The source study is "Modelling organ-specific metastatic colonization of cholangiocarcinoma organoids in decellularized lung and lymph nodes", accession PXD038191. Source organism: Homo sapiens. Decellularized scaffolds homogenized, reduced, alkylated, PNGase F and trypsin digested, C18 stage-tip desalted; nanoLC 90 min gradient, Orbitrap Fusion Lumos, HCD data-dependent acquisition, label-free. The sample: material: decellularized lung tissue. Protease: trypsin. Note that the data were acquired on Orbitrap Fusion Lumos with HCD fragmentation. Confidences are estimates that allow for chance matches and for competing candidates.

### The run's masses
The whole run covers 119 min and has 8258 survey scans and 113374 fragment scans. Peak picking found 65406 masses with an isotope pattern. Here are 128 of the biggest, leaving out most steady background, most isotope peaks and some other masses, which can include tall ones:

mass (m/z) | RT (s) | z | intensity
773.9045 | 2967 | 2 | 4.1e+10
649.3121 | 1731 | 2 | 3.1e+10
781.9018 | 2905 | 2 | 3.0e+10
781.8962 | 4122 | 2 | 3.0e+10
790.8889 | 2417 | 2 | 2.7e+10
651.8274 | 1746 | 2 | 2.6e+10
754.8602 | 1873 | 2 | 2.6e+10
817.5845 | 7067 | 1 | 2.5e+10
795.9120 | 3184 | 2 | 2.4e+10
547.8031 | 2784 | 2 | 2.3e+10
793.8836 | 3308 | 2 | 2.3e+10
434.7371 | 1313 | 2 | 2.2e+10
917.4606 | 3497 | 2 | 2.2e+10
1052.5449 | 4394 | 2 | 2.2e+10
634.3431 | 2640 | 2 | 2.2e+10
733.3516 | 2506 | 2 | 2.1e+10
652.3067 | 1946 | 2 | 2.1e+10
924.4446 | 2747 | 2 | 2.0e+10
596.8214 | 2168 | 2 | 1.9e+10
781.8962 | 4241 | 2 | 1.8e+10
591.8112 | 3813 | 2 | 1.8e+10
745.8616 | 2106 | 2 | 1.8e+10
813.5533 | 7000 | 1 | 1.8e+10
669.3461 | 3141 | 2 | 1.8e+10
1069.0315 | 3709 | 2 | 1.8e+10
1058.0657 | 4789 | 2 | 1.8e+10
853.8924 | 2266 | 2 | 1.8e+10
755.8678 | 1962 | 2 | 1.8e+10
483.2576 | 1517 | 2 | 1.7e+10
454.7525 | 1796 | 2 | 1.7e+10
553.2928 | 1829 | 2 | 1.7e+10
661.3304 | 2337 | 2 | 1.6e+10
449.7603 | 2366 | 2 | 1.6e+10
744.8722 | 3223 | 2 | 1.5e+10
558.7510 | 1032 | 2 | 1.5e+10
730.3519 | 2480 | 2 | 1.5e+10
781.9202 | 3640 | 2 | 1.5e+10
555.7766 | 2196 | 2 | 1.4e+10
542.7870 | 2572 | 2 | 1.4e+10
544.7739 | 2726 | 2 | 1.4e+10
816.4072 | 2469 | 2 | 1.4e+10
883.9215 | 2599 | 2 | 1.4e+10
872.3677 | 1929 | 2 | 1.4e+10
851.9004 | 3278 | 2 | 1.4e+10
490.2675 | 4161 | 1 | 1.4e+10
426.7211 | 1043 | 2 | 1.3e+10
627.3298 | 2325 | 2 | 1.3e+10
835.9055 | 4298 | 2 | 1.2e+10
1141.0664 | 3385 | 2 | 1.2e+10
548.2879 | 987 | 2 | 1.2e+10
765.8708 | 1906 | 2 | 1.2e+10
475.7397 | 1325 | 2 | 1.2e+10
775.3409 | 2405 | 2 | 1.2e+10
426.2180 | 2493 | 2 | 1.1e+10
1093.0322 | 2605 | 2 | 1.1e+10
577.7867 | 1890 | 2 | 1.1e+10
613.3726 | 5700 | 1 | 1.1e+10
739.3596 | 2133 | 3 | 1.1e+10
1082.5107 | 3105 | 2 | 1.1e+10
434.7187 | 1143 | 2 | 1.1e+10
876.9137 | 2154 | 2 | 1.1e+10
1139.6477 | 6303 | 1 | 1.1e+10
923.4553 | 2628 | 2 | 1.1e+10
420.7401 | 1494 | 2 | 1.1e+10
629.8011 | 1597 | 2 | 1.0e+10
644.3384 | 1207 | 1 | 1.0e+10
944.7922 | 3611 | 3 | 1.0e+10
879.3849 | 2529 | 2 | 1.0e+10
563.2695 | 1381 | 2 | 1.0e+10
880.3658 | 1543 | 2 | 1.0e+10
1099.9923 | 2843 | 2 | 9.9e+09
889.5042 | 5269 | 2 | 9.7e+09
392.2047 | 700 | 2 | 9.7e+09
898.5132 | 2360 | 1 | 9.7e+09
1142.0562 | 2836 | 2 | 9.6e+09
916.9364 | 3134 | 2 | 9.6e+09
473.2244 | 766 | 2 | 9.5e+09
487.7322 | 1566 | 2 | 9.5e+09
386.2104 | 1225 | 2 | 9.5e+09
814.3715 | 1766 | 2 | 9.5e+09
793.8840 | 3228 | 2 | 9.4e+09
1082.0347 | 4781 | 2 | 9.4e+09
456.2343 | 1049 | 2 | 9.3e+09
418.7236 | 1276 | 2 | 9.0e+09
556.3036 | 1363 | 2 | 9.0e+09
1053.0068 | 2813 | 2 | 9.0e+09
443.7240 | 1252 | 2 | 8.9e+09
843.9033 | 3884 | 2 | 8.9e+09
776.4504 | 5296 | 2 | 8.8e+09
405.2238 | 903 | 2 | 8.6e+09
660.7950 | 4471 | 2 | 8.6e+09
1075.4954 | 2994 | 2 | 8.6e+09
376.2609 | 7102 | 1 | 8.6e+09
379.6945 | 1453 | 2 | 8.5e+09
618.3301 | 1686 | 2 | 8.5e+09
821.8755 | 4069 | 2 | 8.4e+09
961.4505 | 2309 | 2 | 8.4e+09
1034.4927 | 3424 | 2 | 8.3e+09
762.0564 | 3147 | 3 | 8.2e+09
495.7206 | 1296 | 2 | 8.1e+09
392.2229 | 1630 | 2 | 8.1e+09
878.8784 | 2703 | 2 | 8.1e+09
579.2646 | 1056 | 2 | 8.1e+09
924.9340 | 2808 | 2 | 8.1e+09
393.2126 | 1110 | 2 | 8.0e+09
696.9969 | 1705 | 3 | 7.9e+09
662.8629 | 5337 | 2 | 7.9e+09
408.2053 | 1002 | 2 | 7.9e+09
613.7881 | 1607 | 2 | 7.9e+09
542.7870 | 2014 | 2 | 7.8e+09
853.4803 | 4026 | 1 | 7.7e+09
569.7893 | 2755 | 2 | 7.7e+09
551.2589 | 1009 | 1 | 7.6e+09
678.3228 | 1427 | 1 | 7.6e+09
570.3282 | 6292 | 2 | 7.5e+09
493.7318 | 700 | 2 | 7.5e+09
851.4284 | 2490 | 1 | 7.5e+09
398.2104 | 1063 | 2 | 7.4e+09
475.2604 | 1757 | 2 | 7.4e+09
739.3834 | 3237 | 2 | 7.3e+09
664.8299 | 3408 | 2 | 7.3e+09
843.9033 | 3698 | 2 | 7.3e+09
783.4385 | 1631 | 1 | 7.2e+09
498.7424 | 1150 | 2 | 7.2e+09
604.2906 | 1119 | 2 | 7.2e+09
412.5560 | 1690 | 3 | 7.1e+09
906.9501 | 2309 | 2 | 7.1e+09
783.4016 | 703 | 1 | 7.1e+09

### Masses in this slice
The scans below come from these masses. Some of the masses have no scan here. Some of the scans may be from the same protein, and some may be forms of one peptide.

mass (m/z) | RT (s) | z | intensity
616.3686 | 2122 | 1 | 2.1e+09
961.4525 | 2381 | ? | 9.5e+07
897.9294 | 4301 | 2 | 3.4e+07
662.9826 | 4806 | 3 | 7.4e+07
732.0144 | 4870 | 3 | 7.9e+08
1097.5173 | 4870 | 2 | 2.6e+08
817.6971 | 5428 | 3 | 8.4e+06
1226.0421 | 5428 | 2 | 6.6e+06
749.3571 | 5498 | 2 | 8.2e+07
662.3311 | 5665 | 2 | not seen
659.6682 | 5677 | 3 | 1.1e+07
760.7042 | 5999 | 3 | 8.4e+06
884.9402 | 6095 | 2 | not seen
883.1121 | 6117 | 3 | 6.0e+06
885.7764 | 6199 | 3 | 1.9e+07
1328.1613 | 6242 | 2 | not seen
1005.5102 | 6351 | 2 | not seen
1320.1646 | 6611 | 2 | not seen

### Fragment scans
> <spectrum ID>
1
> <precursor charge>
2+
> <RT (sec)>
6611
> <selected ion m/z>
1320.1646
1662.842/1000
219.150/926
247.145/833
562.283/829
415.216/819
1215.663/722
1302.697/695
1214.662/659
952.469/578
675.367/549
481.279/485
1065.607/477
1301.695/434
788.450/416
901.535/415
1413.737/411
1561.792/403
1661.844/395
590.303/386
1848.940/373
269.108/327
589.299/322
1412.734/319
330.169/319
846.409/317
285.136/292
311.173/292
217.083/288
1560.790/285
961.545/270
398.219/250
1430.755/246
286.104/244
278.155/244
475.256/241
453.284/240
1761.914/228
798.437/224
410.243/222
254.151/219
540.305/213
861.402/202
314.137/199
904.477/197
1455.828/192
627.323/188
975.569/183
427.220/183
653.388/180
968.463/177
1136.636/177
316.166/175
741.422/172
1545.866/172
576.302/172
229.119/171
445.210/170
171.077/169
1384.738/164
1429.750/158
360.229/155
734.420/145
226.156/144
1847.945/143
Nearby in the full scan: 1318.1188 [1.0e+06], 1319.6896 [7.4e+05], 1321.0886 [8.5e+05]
What it could be:
  FVLDTSESVTMQSPTDILLFHMK, probability 0.99
Protein: Collagen alpha-2(VI) chain (COL6A2, P12110)
Fragment annotation: [(219.150, "a2"), (247.145, "b2"), (562.283, "y4"), (415.216, "y3"), (1215.663, "y10 13C"), (1214.662, "y10"), (675.367, "y5"), (1301.695, "y11"), (788.450, "y6"), (901.535, "y7"), (1413.737, "y12-NH3 13C"), (1561.792, "y13 13C"), (1661.844, "y14"), (1412.734, "y12-NH3"), (330.169, "internal LDT"), (1560.790, "y13"), (398.219, "internal LFH"), (1430.755, "y12 13C"), (278.155, "y2"), (475.256, "b4"), (540.305, "internal PTDIL"), (861.402, "b8-H2O"), (314.137, "internal PTD"), (427.220, "internal PTDI"), (653.388, "internal PTDILL"), (576.302, "b5"), (1429.750, "y12"), (360.229, "b3"), (1847.945, "y16")]

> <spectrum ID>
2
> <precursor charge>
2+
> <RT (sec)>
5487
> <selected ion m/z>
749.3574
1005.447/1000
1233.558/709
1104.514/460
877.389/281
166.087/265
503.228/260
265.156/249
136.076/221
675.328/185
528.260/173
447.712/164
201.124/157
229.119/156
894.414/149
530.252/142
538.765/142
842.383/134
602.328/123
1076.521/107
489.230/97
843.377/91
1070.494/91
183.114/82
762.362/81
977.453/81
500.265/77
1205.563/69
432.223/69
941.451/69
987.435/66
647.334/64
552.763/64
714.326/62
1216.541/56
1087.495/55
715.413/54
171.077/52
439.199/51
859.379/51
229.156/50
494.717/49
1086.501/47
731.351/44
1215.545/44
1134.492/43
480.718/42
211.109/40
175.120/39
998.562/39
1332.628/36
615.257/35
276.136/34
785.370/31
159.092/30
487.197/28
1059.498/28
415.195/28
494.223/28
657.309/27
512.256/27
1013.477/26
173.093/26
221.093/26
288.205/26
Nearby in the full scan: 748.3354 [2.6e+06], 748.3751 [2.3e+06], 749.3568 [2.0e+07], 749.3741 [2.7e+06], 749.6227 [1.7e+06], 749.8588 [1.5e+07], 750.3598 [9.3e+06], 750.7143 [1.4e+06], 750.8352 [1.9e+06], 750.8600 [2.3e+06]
What it could be:
  YGGLHFSDQVEVF, probability 0.99
Protein: Collagen alpha-2(VI) chain (COL6A2, P12110)
Fragment annotation: [(1005.447, "b9"), (1233.558, "b11"), (1104.514, "b10"), (877.389, "b8"), (166.087, "y1"), (503.228, "b9++"), (265.156, "y2"), (136.076, "Imm-Y"), (675.328, "b6"), (528.260, "b5"), (201.124, "internal VE-CO"), (229.119, "internal VE"), (1076.521, "a10"), (762.362, "b7"), (977.453, "a9"), (500.265, "a5"), (1205.563, "a11"), (987.435, "b9-H2O"), (647.334, "a6"), (552.763, "b10++"), (1216.541, "b11-NH3"), (1087.495, "b10-NH3"), (439.199, "b8++"), (859.379, "b8-H2O"), (494.717, "b9-NH3++"), (1086.501, "b10-H2O"), (1215.545, "b11-H2O"), (211.109, "internal VE-H2O"), (1332.628, "b12"), (487.197, "internal HFSD"), (494.223, "b9-H2O++"), (221.093, "b2")]

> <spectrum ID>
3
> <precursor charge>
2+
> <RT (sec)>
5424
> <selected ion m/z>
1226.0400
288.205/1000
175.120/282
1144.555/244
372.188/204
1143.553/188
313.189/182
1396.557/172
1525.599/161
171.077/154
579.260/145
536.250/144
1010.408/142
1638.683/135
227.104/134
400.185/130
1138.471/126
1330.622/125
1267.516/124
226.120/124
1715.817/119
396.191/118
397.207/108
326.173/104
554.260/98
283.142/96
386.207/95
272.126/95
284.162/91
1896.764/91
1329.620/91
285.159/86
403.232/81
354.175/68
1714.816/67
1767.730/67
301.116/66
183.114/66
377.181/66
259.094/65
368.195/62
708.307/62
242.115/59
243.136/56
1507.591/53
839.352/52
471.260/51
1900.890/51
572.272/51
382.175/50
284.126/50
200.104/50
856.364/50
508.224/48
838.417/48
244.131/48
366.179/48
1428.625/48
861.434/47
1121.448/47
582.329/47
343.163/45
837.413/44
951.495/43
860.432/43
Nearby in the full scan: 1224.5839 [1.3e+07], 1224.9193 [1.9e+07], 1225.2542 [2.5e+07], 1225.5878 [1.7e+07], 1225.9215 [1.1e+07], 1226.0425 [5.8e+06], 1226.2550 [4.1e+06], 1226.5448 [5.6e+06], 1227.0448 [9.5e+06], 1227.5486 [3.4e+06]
What it could be:
  IAQLEEELEEEQGNMEAMSDR, probability 0.99
Protein: Myosin-11 (MYH11, P35749)
Fragment annotation: [(175.120, "y1"), (313.189, "b3"), (1396.557, "y12"), (1525.599, "y13"), (579.260, "y5"), (1010.408, "y9"), (1638.683, "y14"), (1138.471, "y10"), (1267.516, "y11"), (1896.764, "y16"), (1767.730, "y15"), (377.181, "y3"), (708.307, "y6"), (1507.591, "y13-H2O"), (839.352, "y7"), (508.224, "y4"), (1121.448, "y10-NH3")]

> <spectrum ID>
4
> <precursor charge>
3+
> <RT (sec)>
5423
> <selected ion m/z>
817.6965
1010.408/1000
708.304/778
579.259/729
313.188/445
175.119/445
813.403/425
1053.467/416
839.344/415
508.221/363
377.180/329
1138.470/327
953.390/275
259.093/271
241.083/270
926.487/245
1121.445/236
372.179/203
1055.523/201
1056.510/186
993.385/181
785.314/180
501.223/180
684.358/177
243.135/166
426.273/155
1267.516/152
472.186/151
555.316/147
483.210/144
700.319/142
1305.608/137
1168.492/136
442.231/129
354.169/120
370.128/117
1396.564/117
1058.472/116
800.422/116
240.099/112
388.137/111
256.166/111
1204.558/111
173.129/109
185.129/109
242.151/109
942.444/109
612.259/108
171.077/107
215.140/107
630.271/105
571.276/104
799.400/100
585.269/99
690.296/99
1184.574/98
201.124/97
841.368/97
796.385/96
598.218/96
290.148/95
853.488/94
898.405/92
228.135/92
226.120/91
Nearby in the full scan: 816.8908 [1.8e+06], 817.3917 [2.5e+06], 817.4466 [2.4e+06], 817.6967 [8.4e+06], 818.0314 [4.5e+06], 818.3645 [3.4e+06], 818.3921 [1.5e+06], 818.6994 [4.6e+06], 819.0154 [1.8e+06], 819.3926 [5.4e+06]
The same neutral mass as scan 3, in a different charge state and at about the same time. Shared peaks include that scan's y4, y5, y6, y7, y9, y10, y11 and y12.
What it could be:
  IAQLEEELEEEQGNMEAMSDR, probability 0.99
Protein: Myosin-11 (MYH11, P35749)
Fragment annotation: [(1010.408, "y9"), (708.304, "y6"), (579.259, "y5"), (313.188, "b3"), (175.119, "y1"), (813.403, "b7"), (839.344, "y7"), (508.221, "y4"), (377.180, "y3"), (1138.470, "y10"), (953.390, "y8"), (259.093, "internal EE"), (241.083, "internal EE-H2O"), (926.487, "b8"), (1121.445, "y10-NH3"), (372.179, "internal LEE"), (1055.523, "b9"), (993.385, "y9-NH3"), (501.223, "internal LEEE"), (684.358, "b6"), (243.135, "internal LE"), (426.273, "b4"), (1267.516, "y11"), (555.316, "b5"), (442.231, "internal AQLE"), (354.169, "internal LEE-H2O"), (370.128, "internal EEE-H2O"), (1396.564, "y12"), (388.137, "internal EEE"), (185.129, "b2"), (242.151, "internal QL"), (215.140, "internal LE-CO"), (690.296, "y6-H2O"), (1184.574, "b10"), (290.148, "y2")]

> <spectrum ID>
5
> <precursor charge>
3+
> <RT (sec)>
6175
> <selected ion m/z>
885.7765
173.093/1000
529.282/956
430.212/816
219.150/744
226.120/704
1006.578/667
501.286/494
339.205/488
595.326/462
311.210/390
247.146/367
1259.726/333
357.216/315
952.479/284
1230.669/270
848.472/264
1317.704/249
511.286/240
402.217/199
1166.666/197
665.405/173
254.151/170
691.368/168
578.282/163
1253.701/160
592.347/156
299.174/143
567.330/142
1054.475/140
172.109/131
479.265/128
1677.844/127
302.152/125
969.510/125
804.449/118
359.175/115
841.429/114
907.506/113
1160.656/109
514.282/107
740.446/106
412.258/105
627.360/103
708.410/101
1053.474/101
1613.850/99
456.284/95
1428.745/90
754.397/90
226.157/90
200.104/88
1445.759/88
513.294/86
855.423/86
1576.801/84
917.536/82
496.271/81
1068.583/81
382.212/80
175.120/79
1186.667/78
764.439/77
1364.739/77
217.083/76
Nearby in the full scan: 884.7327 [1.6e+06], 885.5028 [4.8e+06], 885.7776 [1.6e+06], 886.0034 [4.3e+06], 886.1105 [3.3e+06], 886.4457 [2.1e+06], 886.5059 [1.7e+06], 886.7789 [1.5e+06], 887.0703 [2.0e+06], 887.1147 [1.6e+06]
Against scan 1, the neutral mass is about 15.99 Da heavier. The peaks in common include that scan's b2. Shifted by that mass: that scan's y4 to 578.282, y5 to 691.368, y6 to 804.449, y7 to 917.536, y10 to 1230.669.
What it could be:
  FVLDTSESVTMQSPTDILLFHM[+15.9949]K, probability 0.90
Protein: Collagen alpha-2(VI) chain (COL6A2, P12110)
Fragment annotation: [(219.150, "a2"), (247.146, "b2"), (1230.669, "y10"), (1317.704, "y11"), (1166.666, "y10-CH4SO"), (691.368, "y5"), (578.282, "y4"), (1253.701, "y11-CH4SO"), (1677.844, "y14"), (804.449, "y6"), (514.282, "y4-CH4SO"), (1613.850, "y14-CH4SO"), (1428.745, "y12-NH3"), (1445.759, "y12"), (1576.801, "y13"), (917.536, "y7")]

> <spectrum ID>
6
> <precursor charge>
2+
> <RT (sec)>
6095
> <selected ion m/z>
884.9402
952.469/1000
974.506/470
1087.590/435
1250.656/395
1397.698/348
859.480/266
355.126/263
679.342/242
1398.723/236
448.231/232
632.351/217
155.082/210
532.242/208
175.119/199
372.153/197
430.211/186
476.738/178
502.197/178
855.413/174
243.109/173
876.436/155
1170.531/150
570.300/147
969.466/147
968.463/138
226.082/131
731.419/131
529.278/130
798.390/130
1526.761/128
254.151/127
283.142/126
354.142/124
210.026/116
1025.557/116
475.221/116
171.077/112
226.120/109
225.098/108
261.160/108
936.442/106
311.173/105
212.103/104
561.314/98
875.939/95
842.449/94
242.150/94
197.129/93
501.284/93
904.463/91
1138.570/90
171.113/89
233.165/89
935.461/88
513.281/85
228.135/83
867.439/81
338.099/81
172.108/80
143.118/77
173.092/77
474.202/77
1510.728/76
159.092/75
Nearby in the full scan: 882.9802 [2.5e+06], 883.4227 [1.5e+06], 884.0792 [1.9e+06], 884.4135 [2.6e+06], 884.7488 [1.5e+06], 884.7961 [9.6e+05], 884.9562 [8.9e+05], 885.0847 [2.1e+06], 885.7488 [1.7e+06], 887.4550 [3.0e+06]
What it could be:
  QNEFYLDQVALSWR, probability 0.99
Protein: Collagen alpha-2(VI) chain (COL6A2, P12110)
Fragment annotation: [(974.506, "y8"), (1087.590, "y9"), (1250.656, "y10"), (859.480, "y7"), (355.126, "b3-NH3"), (448.231, "y3"), (632.351, "y5"), (175.119, "y1"), (372.153, "b3"), (502.197, "b4-NH3"), (243.109, "b2"), (876.436, "precursor-H2O++ 13C"), (226.082, "b2-NH3"), (731.419, "y6"), (1526.761, "y12"), (354.142, "b3-H2O"), (225.098, "b2-H2O"), (561.314, "y4"), (875.939, "precursor-H2O++"), (842.449, "y7-NH3"), (171.113, "internal VA"), (228.135, "internal QV"), (143.118, "internal VA-CO"), (159.092, "Imm-W")]

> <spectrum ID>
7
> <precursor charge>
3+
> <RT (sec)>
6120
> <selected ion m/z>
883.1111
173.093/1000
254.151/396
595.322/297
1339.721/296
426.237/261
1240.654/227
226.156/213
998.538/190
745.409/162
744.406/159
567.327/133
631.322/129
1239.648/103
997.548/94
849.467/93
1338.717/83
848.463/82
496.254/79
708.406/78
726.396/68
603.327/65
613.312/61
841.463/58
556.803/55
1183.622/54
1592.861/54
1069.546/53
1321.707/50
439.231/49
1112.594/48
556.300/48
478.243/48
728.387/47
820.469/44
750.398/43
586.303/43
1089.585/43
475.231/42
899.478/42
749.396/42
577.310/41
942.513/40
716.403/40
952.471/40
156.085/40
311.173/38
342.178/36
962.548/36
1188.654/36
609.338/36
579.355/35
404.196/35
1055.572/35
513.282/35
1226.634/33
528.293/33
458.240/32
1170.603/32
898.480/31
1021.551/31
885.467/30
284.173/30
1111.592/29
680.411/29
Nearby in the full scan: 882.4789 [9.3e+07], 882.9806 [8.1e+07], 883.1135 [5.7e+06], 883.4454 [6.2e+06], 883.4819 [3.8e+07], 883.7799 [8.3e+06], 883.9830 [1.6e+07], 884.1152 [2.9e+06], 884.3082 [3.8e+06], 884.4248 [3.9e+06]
What it could be:
  KIEDELITFVC[+57.0215]ETASATC[+57.0215]PVVHK, probability 0.90
Protein: Collagen alpha-1(XIV) chain (COL14A1, Q05707)
Fragment annotation: [(841.463, "b7"), (1069.546, "y10"), (728.387, "b6"), (1089.585, "b9"), (942.513, "b8"), (1188.654, "b10"), (579.355, "y5"), (1170.603, "y11"), (284.173, "y2")]

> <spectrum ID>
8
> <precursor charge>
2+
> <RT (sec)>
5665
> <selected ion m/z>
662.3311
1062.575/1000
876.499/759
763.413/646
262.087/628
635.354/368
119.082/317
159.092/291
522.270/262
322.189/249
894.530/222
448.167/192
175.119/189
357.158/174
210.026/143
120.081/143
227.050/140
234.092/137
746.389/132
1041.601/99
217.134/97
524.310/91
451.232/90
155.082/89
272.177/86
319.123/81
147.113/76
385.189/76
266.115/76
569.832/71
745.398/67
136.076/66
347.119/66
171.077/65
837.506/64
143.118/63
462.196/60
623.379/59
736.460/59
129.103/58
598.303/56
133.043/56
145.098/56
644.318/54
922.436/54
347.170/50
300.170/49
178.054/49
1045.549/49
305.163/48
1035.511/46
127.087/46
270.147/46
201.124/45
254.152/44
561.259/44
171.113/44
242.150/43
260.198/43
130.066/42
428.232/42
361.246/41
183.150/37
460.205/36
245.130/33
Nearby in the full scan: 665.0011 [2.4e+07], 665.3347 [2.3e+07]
What it could be:
  TC[+57.0215]WLQLAEFR, probability 0.99
Protein: Protein Wnt-5b (WNT5B, Q9H1J7) (or a close relative)
Fragment annotation: [(1062.575, "y8"), (876.499, "y7"), (763.413, "y6"), (262.087, "b2"), (635.354, "y5"), (159.092, "Imm-W"), (522.270, "y4"), (322.189, "y2"), (448.167, "b3"), (175.119, "y1"), (120.081, "Imm-F"), (234.092, "a2"), (746.389, "y6-NH3"), (451.232, "y3"), (272.177, "internal WL-CO"), (319.123, "internal C[+57.0215]W-CO"), (745.398, "y6-H2O"), (347.119, "internal C[+57.0215]W"), (133.043, "Imm-C(cam)"), (300.170, "internal WL"), (1045.549, "y8-NH3"), (305.163, "y2-NH3"), (242.150, "internal LQ"), (428.232, "internal WLQ"), (460.205, "internal C[+57.0215]WL")]

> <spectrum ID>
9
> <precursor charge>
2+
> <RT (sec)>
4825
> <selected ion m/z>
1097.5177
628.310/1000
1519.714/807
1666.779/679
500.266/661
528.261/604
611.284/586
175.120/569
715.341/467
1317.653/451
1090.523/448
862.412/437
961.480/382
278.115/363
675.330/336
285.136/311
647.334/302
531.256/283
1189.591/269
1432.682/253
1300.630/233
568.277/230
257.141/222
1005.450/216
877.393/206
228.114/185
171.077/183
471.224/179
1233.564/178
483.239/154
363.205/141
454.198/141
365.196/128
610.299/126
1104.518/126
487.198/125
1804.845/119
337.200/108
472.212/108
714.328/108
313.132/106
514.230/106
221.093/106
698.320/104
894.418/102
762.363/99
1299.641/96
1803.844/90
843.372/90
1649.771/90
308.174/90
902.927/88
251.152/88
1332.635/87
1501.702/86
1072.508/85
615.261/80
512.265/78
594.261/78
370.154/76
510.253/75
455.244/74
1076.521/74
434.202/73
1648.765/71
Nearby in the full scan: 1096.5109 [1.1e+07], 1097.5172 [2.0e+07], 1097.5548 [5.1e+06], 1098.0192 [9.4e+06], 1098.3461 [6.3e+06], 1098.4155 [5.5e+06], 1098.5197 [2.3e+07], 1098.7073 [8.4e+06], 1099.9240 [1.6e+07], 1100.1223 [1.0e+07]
Against scan 2, this peptide measures about 696.32 Da heavier. Recurring here: scan 2's b5, b6, b7, b8, b9, b10, b11 and b12. Moved by the same mass: that scan's y1 to 862.412 (y8 here), y2 to 961.480 (y9 here).
What it could be:
  YGGLHFSDQVEVFSPPGSDR, probability 0.99
Protein: Collagen alpha-2(VI) chain (COL6A2, P12110)
Fragment annotation: [(628.310, "y6"), (1519.714, "y14"), (1666.779, "y15"), (500.266, "a5"), (528.261, "b5"), (611.284, "y6-NH3"), (175.120, "y1"), (715.341, "y7"), (1317.653, "y12"), (1090.523, "y10"), (862.412, "y8"), (961.480, "y9"), (278.115, "b3"), (675.330, "b6"), (285.136, "internal HF"), (647.334, "a6"), (531.256, "y5"), (1189.591, "y11"), (1432.682, "y13"), (1300.630, "y12-NH3"), (257.141, "internal HF-CO"), (1005.450, "b9"), (877.393, "b8"), (1233.564, "b11"), (454.198, "internal PPGSD"), (365.196, "internal GGLH"), (610.299, "y6-H2O"), (1104.518, "b10"), (487.198, "internal HFSD"), (1804.845, "y16 13C"), (514.230, "y5-NH3"), (221.093, "b2"), (698.320, "y7-NH3"), (762.363, "b7"), (1299.641, "y12-H2O"), (1803.844, "y16"), (1649.771, "y15-NH3"), (308.174, "internal GLH"), (251.152, "internal LH"), (1332.635, "b12"), (1501.702, "y14-H2O"), (1072.508, "y10-H2O"), (510.253, "b5-H2O"), (455.244, "internal GLHF"), (1076.521, "a10"), (434.202, "y4"), (1648.765, "y15-H2O")]

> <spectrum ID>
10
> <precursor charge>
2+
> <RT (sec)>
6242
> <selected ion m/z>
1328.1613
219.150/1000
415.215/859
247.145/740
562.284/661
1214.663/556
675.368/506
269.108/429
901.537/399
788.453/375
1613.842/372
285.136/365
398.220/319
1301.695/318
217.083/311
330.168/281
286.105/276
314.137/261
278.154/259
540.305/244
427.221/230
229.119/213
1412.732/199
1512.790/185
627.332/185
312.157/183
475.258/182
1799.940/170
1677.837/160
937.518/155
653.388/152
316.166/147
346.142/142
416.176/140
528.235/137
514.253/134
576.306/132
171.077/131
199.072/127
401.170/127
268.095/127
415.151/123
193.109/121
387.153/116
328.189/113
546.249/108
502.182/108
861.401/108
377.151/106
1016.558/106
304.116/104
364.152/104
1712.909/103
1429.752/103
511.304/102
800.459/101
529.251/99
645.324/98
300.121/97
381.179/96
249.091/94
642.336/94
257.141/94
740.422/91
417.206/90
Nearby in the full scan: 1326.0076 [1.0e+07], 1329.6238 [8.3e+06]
Compared with scan 1, this peptide measures about 15.99 Da heavier. Shared peaks include that scan's y3, y4, y5, y6, y7, y10, y11 and y12. Shifted by that mass: that scan's y14 to 1677.837.
What it could be:
  FVLDTSESVTM[+15.9949]QSPTDILLFHMK, probability 0.99
Protein: Collagen alpha-2(VI) chain (COL6A2, P12110)
Fragment annotation: [(219.150, "a2"), (415.215, "y3"), (247.145, "b2"), (562.284, "y4"), (1214.663, "y10"), (675.368, "y5"), (269.108, "internal HM"), (901.537, "y7"), (788.453, "y6"), (1613.842, "y14-CH4SO"), (285.136, "internal FH"), (398.220, "internal LFH"), (1301.695, "y11"), (217.083, "internal DT"), (330.168, "internal LDT"), (286.105, "internal DTS-H2O"), (314.137, "internal PTD"), (278.154, "y2"), (540.305, "internal PTDIL"), (427.221, "internal PTDI"), (229.119, "internal LD"), (1412.732, "y12-NH3"), (1512.790, "y13-CH4SO"), (312.157, "internal LDT-H2O"), (475.258, "b4"), (1799.940, "y16-CH4SO"), (1677.837, "y14"), (653.388, "internal PTDILL"), (416.176, "internal FHM"), (576.306, "b5"), (199.072, "internal DT-H2O"), (401.170, "internal SPTD"), (328.189, "internal VLD"), (861.401, "b8-H2O"), (377.151, "internal TM[+15.9949]Q"), (1016.558, "y8"), (304.116, "internal DTS"), (1712.909, "y15-CH4SO"), (1429.752, "y12"), (511.304, "internal LLFH"), (645.324, "b6-H2O"), (249.091, "internal TM[+15.9949]"), (257.141, "internal FH-CO")]

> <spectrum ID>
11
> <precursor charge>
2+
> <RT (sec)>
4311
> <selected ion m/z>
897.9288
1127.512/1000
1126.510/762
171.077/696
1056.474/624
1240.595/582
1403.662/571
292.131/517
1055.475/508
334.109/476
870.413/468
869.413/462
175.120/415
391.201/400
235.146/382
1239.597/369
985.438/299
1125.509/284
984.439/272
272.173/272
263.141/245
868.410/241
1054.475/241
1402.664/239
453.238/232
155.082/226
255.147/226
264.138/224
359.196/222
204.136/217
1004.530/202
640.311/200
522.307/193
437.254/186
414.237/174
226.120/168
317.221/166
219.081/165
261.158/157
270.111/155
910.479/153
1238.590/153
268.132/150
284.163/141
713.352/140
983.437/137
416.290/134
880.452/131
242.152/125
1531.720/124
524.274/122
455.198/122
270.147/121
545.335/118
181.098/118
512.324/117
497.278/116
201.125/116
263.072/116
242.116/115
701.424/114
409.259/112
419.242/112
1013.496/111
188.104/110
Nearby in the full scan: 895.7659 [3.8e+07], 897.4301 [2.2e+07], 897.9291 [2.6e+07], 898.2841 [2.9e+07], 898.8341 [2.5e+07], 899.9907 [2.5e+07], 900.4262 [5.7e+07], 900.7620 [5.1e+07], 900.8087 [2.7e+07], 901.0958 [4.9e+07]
What it could be:
  AM[+15.9949]N[+0.9840]ASAN[+0.9840]ITSDGVEVLGK, probability 0.90
Protein: Collagen alpha-1(XIV) chain (COL14A1, Q05707)
Fragment annotation: [(334.109, "b3"), (155.082, "b2-CH4SO"), (204.136, "y2"), (1004.530, "y10"), (317.221, "y3"), (219.081, "b2"), (270.111, "b3-CH4SO"), (416.290, "y4"), (545.335, "y5"), (701.424, "y7")]

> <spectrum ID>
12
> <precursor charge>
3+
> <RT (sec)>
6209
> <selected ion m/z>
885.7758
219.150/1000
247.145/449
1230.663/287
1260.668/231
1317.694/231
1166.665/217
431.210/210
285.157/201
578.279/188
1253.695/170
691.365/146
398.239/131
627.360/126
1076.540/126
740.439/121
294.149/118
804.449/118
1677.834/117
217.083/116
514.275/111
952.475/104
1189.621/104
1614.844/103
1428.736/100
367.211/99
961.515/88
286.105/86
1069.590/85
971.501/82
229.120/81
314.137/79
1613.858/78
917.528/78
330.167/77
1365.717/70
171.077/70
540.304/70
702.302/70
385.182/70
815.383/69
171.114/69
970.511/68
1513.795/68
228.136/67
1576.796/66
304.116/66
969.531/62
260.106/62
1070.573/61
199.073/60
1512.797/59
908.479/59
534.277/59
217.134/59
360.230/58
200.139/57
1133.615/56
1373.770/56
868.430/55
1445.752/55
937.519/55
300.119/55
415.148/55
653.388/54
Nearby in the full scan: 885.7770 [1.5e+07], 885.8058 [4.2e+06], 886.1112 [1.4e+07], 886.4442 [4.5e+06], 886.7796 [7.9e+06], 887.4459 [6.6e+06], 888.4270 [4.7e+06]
Same precursor as scan 5. Shared peaks include that scan's y5, y6, y7, y10, y11, y12, y13 and y14.
What it could be:
  FVLDTSESVTMQSPTDILLFHM[+15.9949]K, probability 0.99
Protein: Collagen alpha-2(VI) chain (COL6A2, P12110)
Fragment annotation: [(219.150, "a2"), (247.145, "b2"), (1230.663, "y10"), (1317.694, "y11"), (1166.665, "y10-CH4SO"), (431.210, "y3"), (578.279, "y4"), (1253.695, "y11-CH4SO"), (691.365, "y5"), (294.149, "y2"), (804.449, "y6"), (1677.834, "y14"), (217.083, "internal DT"), (1428.736, "y12-NH3"), (367.211, "y3-CH4SO"), (286.105, "internal DTS-H2O"), (229.120, "internal LD"), (314.137, "internal PTD"), (917.528, "y7"), (330.167, "internal LDT"), (540.304, "internal PTDIL"), (1513.795, "y13-CH4SO 13C"), (1576.796, "y13"), (304.116, "internal DTS"), (260.106, "internal MQ"), (199.073, "internal DT-H2O"), (1512.797, "y13-CH4SO"), (360.230, "b3"), (1133.615, "y9"), (1445.752, "y12"), (653.388, "internal PTDILL")]

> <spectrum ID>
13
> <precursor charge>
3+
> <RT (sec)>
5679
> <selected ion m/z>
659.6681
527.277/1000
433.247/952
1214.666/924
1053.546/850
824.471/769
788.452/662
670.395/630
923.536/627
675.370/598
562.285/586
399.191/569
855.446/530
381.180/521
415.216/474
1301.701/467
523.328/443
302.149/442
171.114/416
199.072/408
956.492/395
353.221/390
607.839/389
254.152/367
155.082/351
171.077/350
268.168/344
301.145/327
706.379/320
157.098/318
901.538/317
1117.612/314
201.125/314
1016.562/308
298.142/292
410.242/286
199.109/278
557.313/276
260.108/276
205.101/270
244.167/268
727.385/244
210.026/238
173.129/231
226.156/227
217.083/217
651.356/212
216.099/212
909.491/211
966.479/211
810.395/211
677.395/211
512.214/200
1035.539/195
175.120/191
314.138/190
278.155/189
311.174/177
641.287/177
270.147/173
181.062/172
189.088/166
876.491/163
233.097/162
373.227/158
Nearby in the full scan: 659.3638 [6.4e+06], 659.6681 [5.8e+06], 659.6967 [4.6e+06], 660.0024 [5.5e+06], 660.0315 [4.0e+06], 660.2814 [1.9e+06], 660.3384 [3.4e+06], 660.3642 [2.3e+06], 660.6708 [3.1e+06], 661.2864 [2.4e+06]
Compared with scan 1, the neutral mass is about 662.33 Da lighter. The peaks in common include scan 1's y2, y3, y4, y5, y6, y7, y10 and y11.
What it could be:
  ESVTMQSPTDILLFHMK, probability 0.99
Protein: Collagen alpha-2(VI) chain (COL6A2, P12110)
Fragment annotation: [(1214.666, "y10"), (788.452, "y6"), (675.370, "y5"), (562.285, "y4"), (399.191, "b4-H2O"), (415.216, "y3"), (1301.701, "y11"), (199.072, "b2-H2O"), (607.839, "y10++"), (706.379, "y12-H2O++"), (901.538, "y7"), (1117.612, "y9"), (1016.562, "y8"), (298.142, "b3-H2O"), (217.083, "b2"), (651.356, "y11++"), (314.138, "internal PTD"), (278.155, "y2"), (189.088, "a2")]

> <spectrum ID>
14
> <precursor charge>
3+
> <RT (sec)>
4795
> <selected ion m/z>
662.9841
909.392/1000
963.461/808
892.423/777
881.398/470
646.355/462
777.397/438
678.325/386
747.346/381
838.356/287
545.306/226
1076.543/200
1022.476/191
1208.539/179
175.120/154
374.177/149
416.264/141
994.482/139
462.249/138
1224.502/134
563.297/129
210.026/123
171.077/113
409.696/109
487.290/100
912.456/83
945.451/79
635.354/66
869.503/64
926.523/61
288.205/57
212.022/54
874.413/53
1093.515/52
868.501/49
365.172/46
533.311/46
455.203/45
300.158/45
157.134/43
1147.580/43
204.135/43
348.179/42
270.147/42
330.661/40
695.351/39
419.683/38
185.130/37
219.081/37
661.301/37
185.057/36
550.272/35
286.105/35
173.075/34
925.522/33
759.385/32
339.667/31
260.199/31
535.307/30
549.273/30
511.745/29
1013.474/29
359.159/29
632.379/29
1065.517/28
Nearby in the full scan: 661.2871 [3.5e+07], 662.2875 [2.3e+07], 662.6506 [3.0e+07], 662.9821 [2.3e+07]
What it could be:
  RGTFTDC[+57.0215]ALAN[+0.9840]MTEQIR as its M+2 isotope, probability 0.90
Protein: Collagen alpha-2(VI) chain (COL6A2, P12110)
Fragment annotation: [(909.392, "b8"), (963.461, "y8"), (892.423, "y7"), (881.398, "a8"), (646.355, "y5"), (777.397, "y6"), (678.325, "b6"), (838.356, "b7"), (545.306, "y4"), (1076.543, "y9"), (1022.476, "b9"), (1208.539, "b11"), (175.120, "y1"), (416.264, "y3"), (994.482, "a9"), (462.249, "b4"), (563.297, "b5"), (945.451, "y8-H2O"), (288.205, "y2"), (874.413, "y7-H2O"), (1093.515, "b10"), (455.203, "b8++"), (300.158, "internal LAN[+0.9840]"), (157.134, "internal AL-CO"), (1147.580, "y10"), (330.661, "b6-H2O++"), (419.683, "b7++"), (185.130, "internal AL"), (661.301, "b6-NH3"), (759.385, "y6-H2O"), (339.667, "b6++"), (511.745, "b9++"), (359.159, "internal TEQ"), (1065.517, "a10")]

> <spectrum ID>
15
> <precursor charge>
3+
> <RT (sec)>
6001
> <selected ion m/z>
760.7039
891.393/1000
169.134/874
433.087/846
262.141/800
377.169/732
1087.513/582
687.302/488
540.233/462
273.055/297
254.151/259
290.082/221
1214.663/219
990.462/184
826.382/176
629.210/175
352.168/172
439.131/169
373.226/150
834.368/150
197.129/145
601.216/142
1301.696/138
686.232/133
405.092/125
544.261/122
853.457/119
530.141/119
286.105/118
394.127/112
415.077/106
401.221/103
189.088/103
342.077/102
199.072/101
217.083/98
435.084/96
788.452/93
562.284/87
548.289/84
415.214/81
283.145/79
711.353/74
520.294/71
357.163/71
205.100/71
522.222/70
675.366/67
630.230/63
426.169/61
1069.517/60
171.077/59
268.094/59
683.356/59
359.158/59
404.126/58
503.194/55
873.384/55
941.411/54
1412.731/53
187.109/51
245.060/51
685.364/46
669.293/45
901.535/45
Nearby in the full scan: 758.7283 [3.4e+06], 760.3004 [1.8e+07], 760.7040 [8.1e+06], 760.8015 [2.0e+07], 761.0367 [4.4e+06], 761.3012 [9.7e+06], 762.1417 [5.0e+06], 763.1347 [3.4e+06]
Relative to scan 13, the neutral mass is about 303.11 Da heavier. Recurring here: scan 13's y3, y4, y5, y6, y7, y10 and y11.
What it could be:
  DTSESVTMQSPTDILLFHMK, probability 0.90
Protein: Collagen alpha-2(VI) chain (COL6A2, P12110)
Fragment annotation: [(1214.663, "y10"), (1301.696, "y11"), (286.105, "b3-H2O"), (189.088, "a2"), (199.072, "b2-H2O"), (217.083, "b2"), (788.452, "y6"), (562.284, "y4"), (415.214, "y3"), (675.366, "y5"), (1412.731, "y12-NH3"), (901.535, "y7")]

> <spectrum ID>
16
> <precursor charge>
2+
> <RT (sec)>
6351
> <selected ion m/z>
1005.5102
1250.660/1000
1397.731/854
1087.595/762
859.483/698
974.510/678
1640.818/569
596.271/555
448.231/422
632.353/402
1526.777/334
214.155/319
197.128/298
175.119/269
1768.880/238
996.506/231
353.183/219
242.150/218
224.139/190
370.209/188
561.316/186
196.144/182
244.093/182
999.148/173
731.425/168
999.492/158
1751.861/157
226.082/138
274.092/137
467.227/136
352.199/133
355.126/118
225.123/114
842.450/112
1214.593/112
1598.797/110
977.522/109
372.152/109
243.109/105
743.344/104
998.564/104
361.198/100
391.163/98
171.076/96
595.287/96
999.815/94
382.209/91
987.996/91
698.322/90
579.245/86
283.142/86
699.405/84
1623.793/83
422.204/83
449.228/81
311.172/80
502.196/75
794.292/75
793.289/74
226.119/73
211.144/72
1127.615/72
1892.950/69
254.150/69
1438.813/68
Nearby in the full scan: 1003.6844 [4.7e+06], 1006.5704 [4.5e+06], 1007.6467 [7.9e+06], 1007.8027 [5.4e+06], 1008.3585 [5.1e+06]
Compared with scan 6, this peptide measures about 241.14 Da heavier. The peaks in common include scan 6's y4, y5, y6, y7, y8, y9, y10 and y12.
What it could be:
  QLQNEFYLDQVALSWR, probability 0.99
Protein: Collagen alpha-2(VI) chain (COL6A2, P12110)
Fragment annotation: [(1250.660, "y10"), (1397.731, "y11"), (1087.595, "y9"), (859.483, "y7"), (974.510, "y8"), (1640.818, "y13"), (596.271, "b5-NH3"), (448.231, "y3"), (632.353, "y5"), (1526.777, "y12"), (214.155, "a2"), (175.119, "y1"), (1768.880, "y14"), (996.506, "precursor-H2O++"), (353.183, "b3-NH3"), (242.150, "b2"), (224.139, "b2-H2O"), (370.209, "b3"), (561.316, "y4"), (244.093, "internal NE"), (731.425, "y6"), (1751.861, "y14-NH3"), (226.082, "internal NE-H2O"), (467.227, "b4-NH3"), (352.199, "b3-H2O"), (225.123, "b2-NH3"), (842.450, "y7-NH3"), (372.152, "internal QNE"), (243.109, "internal QN"), (743.344, "b6-NH3"), (361.198, "y2"), (391.163, "internal NEF"), (595.287, "b5-H2O"), (1623.793, "y13-NH3")]

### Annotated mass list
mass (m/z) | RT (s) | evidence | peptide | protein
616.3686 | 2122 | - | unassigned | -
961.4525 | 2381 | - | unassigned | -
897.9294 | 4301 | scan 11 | AM[+15.9949]N[+0.9840]ASAN[+0.9840]ITSDGVEVLGK | COL14A1
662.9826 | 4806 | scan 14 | RGTFTDC[+57.0215]ALAN[+0.9840]MTEQIR as its M+2 isotope | COL6A2
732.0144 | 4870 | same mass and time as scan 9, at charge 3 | YGGLHFSDQVEVFSPPGSDR | COL6A2
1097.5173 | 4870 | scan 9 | YGGLHFSDQVEVFSPPGSDR | COL6A2
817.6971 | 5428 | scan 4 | IAQLEEELEEEQGNMEAMSDR | MYH11
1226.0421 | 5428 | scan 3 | IAQLEEELEEEQGNMEAMSDR | MYH11
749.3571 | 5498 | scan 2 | YGGLHFSDQVEVF | COL6A2
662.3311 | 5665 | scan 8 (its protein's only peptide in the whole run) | TC[+57.0215]WLQLAEFR | WNT5B (or a close relative) (rests on one peptide)
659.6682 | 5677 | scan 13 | ESVTMQSPTDILLFHMK | COL6A2
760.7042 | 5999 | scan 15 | DTSESVTMQSPTDILLFHMK | COL6A2
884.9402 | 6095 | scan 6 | QNEFYLDQVALSWR | COL6A2
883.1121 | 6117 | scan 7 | KIEDELITFVC[+57.0215]ETASATC[+57.0215]PVVHK | COL14A1
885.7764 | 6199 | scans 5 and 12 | FVLDTSESVTMQSPTDILLFHM[+15.9949]K | COL6A2
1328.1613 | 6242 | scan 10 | FVLDTSESVTM[+15.9949]QSPTDILLFHMK | COL6A2
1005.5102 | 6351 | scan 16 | QLQNEFYLDQVALSWR | COL6A2
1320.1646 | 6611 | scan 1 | FVLDTSESVTMQSPTDILLFHMK | COL6A2

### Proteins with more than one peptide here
- Scans 1, 2, 5, 6, 9, 10, 12, 13, 14, 15 and 16: 8 peptides of Collagen alpha-2(VI) chain (COL6A2, P12110). These scans cover residues 49-71, 80-115 and 130-146 of its 1019 residues.
- Scans 7 and 11: 2 peptides of Collagen alpha-1(XIV) chain (COL14A1, Q05707). These scans cover residues 1200-1222 and 1382-1399 of its 1796 residues.